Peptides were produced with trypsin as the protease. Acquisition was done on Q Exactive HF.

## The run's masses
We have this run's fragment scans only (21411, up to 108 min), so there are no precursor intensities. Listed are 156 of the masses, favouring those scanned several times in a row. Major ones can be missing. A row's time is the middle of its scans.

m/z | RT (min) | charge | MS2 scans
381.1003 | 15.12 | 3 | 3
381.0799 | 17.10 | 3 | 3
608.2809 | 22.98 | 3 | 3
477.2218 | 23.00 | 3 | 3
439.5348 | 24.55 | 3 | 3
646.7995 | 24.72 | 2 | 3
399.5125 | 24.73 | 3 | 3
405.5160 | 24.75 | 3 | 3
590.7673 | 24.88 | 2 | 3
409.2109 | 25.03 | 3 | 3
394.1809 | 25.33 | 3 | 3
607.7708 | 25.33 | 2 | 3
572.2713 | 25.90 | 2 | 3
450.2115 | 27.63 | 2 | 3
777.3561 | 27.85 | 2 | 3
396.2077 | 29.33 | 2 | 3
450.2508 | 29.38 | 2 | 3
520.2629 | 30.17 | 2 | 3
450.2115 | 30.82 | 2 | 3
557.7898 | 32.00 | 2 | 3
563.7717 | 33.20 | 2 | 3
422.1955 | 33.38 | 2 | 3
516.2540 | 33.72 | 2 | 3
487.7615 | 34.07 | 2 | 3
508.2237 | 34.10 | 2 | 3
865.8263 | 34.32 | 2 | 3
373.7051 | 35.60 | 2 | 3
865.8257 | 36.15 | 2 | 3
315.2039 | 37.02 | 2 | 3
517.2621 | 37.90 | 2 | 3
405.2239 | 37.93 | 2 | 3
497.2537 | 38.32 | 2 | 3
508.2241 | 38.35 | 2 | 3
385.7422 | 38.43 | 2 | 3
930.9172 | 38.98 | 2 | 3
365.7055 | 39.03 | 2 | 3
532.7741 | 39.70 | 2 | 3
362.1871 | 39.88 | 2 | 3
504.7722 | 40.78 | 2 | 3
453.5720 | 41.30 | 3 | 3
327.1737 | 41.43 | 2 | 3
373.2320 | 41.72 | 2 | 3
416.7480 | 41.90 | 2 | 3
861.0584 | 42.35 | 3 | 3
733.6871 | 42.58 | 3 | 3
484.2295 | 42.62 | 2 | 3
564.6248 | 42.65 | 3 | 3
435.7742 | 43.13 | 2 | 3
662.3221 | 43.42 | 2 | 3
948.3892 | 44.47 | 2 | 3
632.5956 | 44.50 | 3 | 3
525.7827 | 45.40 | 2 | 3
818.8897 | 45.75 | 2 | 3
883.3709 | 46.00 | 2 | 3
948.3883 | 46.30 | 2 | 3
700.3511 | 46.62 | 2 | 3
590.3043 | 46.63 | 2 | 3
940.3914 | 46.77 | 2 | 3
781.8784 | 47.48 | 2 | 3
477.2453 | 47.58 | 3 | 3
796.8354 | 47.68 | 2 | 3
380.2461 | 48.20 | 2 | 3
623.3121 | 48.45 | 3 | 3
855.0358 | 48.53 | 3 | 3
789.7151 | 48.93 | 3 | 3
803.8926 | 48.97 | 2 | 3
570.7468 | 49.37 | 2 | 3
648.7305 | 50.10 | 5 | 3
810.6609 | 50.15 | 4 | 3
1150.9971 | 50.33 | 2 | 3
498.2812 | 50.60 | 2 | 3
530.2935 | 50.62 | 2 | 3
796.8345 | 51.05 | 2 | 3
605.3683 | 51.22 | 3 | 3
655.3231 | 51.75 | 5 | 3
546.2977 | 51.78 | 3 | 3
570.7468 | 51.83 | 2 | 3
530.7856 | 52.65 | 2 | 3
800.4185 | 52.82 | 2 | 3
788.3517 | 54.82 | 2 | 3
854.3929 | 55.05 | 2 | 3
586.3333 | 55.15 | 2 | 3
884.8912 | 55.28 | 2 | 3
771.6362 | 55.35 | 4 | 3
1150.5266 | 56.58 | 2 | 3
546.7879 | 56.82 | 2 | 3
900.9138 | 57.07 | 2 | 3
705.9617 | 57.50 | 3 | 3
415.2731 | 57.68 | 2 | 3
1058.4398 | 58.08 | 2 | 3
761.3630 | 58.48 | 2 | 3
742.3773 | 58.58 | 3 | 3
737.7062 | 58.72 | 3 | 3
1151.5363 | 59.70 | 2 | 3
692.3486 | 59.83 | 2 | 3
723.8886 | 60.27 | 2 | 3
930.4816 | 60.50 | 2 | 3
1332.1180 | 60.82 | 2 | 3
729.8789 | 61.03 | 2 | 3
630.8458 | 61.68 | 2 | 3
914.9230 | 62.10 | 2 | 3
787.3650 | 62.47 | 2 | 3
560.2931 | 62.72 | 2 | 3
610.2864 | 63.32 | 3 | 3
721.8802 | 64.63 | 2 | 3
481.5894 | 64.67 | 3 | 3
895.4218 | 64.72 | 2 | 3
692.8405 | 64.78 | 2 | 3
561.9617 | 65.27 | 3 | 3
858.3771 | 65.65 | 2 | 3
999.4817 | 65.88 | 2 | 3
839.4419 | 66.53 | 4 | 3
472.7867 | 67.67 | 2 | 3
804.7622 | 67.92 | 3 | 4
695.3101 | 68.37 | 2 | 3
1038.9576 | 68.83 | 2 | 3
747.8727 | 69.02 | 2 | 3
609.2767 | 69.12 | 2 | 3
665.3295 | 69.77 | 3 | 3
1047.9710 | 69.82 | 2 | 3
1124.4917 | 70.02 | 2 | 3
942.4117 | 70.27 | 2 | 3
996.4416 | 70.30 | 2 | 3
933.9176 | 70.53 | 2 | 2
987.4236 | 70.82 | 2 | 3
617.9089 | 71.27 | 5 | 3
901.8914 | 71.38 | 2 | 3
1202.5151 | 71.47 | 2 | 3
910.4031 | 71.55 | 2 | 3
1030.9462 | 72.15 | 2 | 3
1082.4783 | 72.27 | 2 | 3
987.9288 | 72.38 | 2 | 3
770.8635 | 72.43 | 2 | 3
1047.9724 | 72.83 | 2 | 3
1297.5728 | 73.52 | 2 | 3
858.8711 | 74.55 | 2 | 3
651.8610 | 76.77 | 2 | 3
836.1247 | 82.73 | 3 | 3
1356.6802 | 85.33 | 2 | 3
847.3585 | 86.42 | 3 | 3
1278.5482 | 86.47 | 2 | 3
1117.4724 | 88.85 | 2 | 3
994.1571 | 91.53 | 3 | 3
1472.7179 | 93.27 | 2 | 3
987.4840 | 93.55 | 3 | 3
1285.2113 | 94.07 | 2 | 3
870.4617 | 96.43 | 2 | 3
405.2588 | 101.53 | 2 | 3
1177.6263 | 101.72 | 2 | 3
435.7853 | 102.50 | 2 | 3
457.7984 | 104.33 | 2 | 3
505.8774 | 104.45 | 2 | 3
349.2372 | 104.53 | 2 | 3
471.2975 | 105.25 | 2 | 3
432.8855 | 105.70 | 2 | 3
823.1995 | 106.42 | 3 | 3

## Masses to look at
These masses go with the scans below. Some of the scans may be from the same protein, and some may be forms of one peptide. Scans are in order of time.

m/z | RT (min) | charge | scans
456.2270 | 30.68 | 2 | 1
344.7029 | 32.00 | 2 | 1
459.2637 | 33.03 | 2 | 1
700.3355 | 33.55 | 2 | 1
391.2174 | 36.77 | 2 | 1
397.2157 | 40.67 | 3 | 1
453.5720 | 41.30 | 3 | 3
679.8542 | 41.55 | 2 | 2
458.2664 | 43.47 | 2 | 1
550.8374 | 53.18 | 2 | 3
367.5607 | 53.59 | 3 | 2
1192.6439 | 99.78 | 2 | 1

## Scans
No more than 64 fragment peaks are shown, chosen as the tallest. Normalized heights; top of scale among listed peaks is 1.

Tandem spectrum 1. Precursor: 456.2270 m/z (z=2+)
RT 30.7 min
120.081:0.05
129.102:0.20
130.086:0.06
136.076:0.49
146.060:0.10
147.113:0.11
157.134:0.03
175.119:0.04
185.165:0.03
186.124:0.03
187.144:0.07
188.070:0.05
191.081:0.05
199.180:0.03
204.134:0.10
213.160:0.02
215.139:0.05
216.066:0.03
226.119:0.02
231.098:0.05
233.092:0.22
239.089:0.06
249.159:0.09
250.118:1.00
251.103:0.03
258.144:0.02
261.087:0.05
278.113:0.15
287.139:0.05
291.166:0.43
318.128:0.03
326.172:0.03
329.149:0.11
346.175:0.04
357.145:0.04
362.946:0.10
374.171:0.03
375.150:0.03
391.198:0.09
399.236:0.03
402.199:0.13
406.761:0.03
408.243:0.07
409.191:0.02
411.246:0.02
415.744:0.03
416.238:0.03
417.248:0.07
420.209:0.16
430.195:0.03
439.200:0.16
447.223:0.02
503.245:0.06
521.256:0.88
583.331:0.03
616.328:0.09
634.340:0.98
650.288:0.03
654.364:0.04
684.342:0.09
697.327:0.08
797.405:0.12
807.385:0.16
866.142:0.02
Assigned peaks: y1 147.113; y2 204.134; y3 291.166; y4 420.209; y5 521.256; y6 634.340; y7 797.405; b2 278.113; b3 391.198; y1-H2O 129.102; y1-NH3 130.086; y2-H2O 186.124; y4-H2O 402.199; y5-H2O 503.245; y6-H2O 616.328; b2-NH3 261.087; b3-NH3 374.171; a2 250.118; p-H2O^2 447.223; internal IT-CO 187.144; internal IT 215.139; internal TE 231.098; internal TES 318.128; internal TESG 375.150; imm. Y 136.076
Match: NYITESGK
Probability: 99%

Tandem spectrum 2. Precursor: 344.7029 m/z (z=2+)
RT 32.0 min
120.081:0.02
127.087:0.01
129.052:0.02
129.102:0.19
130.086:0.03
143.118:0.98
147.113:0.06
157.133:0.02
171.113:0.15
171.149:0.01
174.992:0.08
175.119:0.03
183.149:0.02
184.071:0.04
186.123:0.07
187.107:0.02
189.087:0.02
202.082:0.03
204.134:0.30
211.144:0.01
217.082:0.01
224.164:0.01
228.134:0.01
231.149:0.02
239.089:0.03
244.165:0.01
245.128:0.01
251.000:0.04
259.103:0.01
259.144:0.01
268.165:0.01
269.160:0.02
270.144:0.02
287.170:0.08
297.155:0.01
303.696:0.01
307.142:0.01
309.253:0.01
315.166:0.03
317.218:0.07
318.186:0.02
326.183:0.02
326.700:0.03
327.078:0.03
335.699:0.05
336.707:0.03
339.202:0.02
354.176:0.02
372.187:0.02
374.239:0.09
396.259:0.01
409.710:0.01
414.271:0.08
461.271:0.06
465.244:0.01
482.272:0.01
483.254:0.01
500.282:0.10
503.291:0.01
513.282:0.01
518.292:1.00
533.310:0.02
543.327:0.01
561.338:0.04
Assigned peaks: y1 147.113; y2 204.134; y3 317.218; y4 374.239; y5 461.271; y6 518.292; b2 171.113; b3 228.134; b4 315.166; b5 372.187; y1-H2O 129.102; y1-NH3 130.086; y2-H2O 186.123; y2-NH3 187.107; y6-H2O 500.282; b4-H2O 297.155; b5-H2O 354.176; a2 143.118; a4 287.170; p-H2O^2 335.699; internal GSG-H2O 184.071; internal GSG 202.082
Match: GIGSGLGK
Probability: 99%

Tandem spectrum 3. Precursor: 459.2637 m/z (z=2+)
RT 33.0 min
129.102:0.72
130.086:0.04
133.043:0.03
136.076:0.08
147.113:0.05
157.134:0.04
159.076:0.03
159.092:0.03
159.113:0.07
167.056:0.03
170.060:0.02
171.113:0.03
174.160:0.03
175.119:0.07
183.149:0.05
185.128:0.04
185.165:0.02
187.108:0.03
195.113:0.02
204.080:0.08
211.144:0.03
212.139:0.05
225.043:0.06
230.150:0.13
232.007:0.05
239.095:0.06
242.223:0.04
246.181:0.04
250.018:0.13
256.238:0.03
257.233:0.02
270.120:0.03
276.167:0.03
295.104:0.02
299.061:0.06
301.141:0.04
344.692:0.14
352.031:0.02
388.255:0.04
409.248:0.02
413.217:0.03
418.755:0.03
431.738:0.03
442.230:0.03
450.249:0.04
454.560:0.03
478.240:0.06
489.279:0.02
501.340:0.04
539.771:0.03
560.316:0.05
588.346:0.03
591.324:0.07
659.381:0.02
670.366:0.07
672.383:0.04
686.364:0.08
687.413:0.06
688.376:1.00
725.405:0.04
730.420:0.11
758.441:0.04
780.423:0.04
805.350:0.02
Assigned peaks: none made
Match: not identified

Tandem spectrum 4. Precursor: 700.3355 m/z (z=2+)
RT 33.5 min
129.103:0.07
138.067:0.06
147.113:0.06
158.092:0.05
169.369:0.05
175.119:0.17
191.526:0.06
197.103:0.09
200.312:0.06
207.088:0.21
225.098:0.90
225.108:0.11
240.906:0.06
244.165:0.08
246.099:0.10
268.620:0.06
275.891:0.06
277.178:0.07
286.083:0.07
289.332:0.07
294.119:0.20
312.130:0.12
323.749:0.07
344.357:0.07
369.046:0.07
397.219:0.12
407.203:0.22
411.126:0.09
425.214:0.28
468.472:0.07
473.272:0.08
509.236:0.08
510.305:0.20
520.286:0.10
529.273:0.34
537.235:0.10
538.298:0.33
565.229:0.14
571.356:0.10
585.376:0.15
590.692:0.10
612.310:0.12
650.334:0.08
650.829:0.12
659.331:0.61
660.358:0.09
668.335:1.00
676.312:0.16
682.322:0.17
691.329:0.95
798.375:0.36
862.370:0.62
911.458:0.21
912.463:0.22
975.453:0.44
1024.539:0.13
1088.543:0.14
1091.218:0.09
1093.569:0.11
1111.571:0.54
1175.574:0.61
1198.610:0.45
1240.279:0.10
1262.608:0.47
Assigned peaks: y1 175.119; y4 529.273; y5 676.312; y7 862.370; y8 975.453; y9 1088.543; y10 1175.574; y11 1262.608; b2 225.098; b3 312.130; b4 425.214; b5 538.298; y1-NH3 158.092; y5-CH4SO 612.310; y7-CH4SO 798.375; y8-CH4SO 911.458; y9-CH4SO 1024.539; y10-CH4SO 1111.571; y11-CH4SO 1198.610; b2-H2O 207.088; b3-H2O 294.119; b4-H2O 407.203; b5-H2O 520.286; a2 197.103; a4 397.219; a5 510.305; p-CH4SO^2 668.335; p-H2O^2 691.329; y8-CH4SO 13C 912.463
Match: HSSLLGEM(ox)PQER
Probability: 99%

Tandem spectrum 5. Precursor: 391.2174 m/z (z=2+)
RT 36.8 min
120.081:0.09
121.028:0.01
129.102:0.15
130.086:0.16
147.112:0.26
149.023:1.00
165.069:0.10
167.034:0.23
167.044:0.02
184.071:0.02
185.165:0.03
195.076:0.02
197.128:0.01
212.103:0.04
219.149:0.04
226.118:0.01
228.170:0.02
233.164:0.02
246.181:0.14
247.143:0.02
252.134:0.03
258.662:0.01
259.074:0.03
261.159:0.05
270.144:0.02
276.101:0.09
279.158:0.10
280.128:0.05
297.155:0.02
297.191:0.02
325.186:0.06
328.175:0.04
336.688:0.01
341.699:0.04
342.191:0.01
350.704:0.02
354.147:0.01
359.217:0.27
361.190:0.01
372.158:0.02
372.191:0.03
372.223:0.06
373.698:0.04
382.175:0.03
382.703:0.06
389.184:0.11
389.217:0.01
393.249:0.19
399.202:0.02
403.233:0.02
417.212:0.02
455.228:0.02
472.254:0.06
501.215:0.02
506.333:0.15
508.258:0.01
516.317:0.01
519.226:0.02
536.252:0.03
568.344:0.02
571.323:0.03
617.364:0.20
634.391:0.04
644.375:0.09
Assigned peaks: none made
Match: no peptide assigned

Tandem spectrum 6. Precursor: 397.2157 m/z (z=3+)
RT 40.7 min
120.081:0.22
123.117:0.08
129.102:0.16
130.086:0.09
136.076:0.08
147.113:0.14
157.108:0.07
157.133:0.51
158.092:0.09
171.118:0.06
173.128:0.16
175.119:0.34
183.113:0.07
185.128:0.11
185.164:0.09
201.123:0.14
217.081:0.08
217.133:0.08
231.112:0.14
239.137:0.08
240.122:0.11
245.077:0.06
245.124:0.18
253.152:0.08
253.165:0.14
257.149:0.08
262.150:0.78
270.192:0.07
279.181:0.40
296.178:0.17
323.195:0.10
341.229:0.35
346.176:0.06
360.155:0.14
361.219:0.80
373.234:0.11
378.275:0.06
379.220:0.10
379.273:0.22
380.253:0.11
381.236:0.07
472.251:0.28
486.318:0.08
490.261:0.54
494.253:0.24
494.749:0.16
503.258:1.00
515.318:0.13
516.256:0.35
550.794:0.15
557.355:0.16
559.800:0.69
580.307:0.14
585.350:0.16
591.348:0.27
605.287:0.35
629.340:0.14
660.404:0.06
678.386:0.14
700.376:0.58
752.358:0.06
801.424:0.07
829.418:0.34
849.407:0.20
Assigned peaks: y1 175.119; y2 262.150; y4 490.261; y7 849.407; y8^2 503.258; y9^2 559.800; b2 185.128; b3 341.229; b3^2 171.118; b6 700.376; y1-H2O 157.108; y1-NH3 158.092; y2-NH3 245.124; y3-NH3 360.155; y4-H2O 472.251; y8-H2O^2 494.253; y8-NH3^2 494.749; y9-H2O^2 550.794; a2 157.133; internal LR 270.192; internal REMV 516.256
Match: ALREMVLDSR
Probability: 80%

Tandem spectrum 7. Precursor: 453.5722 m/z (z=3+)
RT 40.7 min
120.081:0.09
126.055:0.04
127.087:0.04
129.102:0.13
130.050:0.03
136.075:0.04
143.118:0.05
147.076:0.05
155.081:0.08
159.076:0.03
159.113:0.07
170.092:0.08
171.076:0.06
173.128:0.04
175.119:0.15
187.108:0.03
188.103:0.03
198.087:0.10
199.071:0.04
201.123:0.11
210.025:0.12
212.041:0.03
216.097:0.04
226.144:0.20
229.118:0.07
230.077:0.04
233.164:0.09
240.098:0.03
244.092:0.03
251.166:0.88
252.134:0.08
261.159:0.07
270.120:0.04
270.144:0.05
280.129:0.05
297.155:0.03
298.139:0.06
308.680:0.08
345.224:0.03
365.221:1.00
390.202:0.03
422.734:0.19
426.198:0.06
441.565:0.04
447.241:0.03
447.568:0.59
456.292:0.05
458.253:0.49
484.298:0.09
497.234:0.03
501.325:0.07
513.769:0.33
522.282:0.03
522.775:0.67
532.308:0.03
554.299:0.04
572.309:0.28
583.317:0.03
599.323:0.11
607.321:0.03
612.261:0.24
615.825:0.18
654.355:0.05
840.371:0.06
Assigned peaks: y1 175.119; y9^2 522.775; y11^2 615.825; b2 216.097; b5 572.309; y9-H2O^2 513.769; b2-H2O 198.087; b2-NH3 199.071; b3-H2O 297.155; b3-NH3 298.139; b5-H2O 554.299; a2 188.103; p-H2O^3 447.568
Match: QSVRTPDDVVSR
Probability: 60%

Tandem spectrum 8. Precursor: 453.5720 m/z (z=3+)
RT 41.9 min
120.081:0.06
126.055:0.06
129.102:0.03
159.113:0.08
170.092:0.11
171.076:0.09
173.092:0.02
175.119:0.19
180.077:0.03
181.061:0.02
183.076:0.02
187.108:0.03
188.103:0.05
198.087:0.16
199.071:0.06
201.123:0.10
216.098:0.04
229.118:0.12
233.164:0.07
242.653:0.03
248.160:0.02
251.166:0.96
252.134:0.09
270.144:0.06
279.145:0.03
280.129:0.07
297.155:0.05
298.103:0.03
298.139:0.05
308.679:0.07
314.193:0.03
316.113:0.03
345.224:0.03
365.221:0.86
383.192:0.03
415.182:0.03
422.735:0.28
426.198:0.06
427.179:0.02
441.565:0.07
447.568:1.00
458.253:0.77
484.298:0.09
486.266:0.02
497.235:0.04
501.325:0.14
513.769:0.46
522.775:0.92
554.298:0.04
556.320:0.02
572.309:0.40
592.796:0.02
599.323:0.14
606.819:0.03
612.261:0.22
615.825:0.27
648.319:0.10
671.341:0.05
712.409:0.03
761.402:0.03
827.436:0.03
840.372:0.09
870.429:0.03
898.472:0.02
Assigned peaks: y1 175.119; y9^2 522.775; y11^2 615.825; b2 216.098; b5 572.309; b11^2 592.796; y8-H2O 870.429; y9-H2O^2 513.769; y11-H2O^2 606.819; b2-H2O 198.087; b2-NH3 199.071; b3-H2O 297.155; b3-NH3 298.139; b5-H2O 554.298; a2 188.103; p-H2O^3 447.568; internal SV-CO 159.113; internal SV 187.108; internal PDDV 427.179
Match: QSVRTPDDVVSR
Probability: 40%

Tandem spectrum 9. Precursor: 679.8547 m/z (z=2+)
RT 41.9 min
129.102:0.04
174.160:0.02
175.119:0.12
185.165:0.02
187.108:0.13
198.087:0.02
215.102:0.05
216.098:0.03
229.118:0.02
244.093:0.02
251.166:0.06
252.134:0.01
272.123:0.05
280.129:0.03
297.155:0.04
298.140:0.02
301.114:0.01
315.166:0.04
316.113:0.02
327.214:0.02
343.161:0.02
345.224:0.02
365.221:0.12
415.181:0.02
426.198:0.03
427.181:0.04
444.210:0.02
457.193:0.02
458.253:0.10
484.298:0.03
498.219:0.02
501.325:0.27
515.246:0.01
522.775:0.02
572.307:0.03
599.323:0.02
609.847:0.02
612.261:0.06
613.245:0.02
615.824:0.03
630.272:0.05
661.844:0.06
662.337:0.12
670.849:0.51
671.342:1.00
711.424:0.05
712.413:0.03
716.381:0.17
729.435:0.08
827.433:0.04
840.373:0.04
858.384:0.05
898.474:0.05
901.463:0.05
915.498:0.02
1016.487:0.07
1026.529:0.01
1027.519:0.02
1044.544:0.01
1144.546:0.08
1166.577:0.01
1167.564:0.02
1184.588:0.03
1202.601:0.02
Assigned peaks: y1 175.119; y9 1044.544; y9^2 522.775; y11^2 615.824; b2 216.098; b3 315.166; b11 1184.588; y9-H2O 1026.529; y9-NH3 1027.519; b2-H2O 198.087; b3-H2O 297.155; b3-NH3 298.140; b11-H2O 1166.577; b11-NH3 1167.564; p-H2O^2 670.849; p-NH3^2 671.342; internal SV 187.108; internal PDDV 427.181
Match: QSVRTPDDVVSR
Probability: 55%
Likely co-fragmented peptide: DVGADGQPTEELK (2+), giving b2 215.102; b3 272.123; b4 343.161; y6 716.381; y8 901.463; y9 1016.487; y11 1144.546

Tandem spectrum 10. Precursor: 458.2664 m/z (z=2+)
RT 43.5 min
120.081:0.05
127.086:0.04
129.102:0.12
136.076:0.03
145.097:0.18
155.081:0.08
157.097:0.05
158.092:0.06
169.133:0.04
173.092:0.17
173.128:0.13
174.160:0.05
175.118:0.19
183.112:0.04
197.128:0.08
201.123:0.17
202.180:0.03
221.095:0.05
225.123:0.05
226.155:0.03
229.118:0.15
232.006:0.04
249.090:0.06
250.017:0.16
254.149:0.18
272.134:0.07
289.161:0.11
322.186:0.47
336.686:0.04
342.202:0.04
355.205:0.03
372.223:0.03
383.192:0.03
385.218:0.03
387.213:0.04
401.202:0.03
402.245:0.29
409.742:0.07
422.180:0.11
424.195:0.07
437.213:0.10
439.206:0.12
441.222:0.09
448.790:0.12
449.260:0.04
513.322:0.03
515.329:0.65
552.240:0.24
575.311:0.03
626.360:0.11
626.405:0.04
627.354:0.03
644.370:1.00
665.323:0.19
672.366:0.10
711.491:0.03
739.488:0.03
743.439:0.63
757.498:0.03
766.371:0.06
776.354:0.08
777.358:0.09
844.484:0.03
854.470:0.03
Assigned peaks: y1 175.118; y2 289.161; y3 402.245; y4 515.329; b2 229.118; b4 401.202; y1-NH3 158.092; y2-NH3 272.134; y3-NH3 385.218; b4-H2O 383.192; a2 201.123; p-H2O^2 449.260
Match: DLTALLNR
Probability: 80%

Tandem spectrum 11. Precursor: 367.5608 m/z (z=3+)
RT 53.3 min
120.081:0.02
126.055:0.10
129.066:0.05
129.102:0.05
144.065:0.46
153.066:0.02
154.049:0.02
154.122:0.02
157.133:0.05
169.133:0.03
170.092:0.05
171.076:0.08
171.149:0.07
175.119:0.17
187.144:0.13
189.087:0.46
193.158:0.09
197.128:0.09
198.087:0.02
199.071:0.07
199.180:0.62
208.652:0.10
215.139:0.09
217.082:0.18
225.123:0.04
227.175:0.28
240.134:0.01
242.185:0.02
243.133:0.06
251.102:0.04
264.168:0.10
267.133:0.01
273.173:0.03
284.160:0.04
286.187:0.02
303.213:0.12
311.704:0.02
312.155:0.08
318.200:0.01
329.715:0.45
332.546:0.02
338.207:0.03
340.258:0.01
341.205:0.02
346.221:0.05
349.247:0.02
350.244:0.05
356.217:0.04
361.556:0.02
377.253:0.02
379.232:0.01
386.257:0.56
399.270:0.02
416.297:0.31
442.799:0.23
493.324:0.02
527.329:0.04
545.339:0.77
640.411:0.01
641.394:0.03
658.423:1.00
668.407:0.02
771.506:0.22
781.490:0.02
Assigned peaks: y1 175.119; y2 303.213; y3 416.297; y3^2 208.652; y4 545.339; y4^2 273.173; y5 658.423; y5^2 329.715; b2 227.175; b3 356.217; y2-NH3 286.187; y3-NH3 399.270; y4-H2O 527.329; y4-H2O^2 264.168; y5-H2O 640.411; y5-NH3 641.394; b3-H2O 338.207; a2 199.180; p-H2O^3 361.556; internal ES-CO 189.087; internal ES-H2O 199.071; internal LE-CO 215.139; internal ES 217.082; internal LE-H2O 225.123; internal IK 242.185; internal LE 243.133
Match: LLESLEIKR
Probability: 60%
Next best: LLELSEIKR (prob. 15%)
The order of two neighbouring residues is in doubt.

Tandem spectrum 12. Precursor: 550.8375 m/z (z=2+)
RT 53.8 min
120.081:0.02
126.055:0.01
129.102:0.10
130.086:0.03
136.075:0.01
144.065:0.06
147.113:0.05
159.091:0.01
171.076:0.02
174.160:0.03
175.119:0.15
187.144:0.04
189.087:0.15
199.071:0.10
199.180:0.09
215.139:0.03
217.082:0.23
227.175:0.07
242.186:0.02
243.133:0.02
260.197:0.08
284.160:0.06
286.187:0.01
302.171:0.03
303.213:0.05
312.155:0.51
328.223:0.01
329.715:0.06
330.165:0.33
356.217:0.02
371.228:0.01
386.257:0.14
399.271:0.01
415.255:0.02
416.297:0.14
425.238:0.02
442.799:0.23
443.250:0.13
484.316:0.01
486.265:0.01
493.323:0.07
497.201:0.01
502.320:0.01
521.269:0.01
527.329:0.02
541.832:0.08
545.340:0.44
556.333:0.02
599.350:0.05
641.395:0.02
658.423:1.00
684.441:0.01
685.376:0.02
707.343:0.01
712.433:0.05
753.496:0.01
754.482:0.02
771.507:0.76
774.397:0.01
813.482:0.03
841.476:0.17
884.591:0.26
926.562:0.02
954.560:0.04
Assigned peaks: y1 175.119; y2 303.213; y3 416.297; y4 545.340; y5 658.423; y5^2 329.715; b2 227.175; b3 356.217; b4 443.250; b5 556.333; b6 685.376; b8 926.562; y2-NH3 286.187; y3-NH3 399.271; y4-H2O 527.329; y5-NH3 641.395; b4-H2O 425.238; a2 199.180; a3 328.223; a4 415.255; p-H2O^2 541.832; internal LES-H2O 312.155; internal LES 330.165; internal EIK 371.228
Match: LLESLEIKR
Probability: 75%

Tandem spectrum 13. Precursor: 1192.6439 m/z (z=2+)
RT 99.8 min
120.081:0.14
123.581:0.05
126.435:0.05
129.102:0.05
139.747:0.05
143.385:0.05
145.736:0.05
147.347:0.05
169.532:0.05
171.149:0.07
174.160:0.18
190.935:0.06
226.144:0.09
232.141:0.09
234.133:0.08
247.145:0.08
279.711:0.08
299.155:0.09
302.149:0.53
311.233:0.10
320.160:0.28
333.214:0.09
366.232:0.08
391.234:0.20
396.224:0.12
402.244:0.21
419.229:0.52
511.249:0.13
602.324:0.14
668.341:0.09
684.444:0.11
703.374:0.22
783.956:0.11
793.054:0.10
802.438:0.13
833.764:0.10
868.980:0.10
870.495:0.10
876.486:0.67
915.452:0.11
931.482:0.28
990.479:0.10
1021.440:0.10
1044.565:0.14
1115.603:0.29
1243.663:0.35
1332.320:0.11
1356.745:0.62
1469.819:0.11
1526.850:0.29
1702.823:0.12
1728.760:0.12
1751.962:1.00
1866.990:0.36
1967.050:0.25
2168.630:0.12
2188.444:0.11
Assigned peaks: y2 232.141; y4 402.244; y6 602.324; y7 703.374; y8 802.438; y9 931.482; y10 1044.565; y11 1115.603; y12 1243.663; y13 1356.745; y14 1469.819; y15 1526.850; y17 1751.962; y17^2 876.486; y18 1866.990; b3 320.160; b4 419.229; b9 915.452; b3-H2O 302.149; a4 391.234; internal FV 247.145; internal PQGI 396.224; imm. F 120.081
Match: ATFVVDPQGIIQAIEVTAEGIGR
Probability: 99%

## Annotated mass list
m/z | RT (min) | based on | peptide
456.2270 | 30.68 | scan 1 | NYITESGK
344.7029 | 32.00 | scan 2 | GIGSGLGK
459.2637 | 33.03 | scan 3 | unknown
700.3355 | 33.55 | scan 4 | HSSLLGEM(ox)PQER
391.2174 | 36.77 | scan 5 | unknown
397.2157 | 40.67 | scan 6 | ALREMVLDSR (uncertain)
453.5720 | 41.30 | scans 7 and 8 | QSVRTPDDVVSR (uncertain)
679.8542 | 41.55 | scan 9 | QSVRTPDDVVSR (uncertain)
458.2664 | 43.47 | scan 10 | DLTALLNR (uncertain)
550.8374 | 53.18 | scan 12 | LLESLEIKR (uncertain)
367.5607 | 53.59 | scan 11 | LLESLEIKR (uncertain)
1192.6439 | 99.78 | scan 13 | ATFVVDPQGIIQAIEVTAEGIGR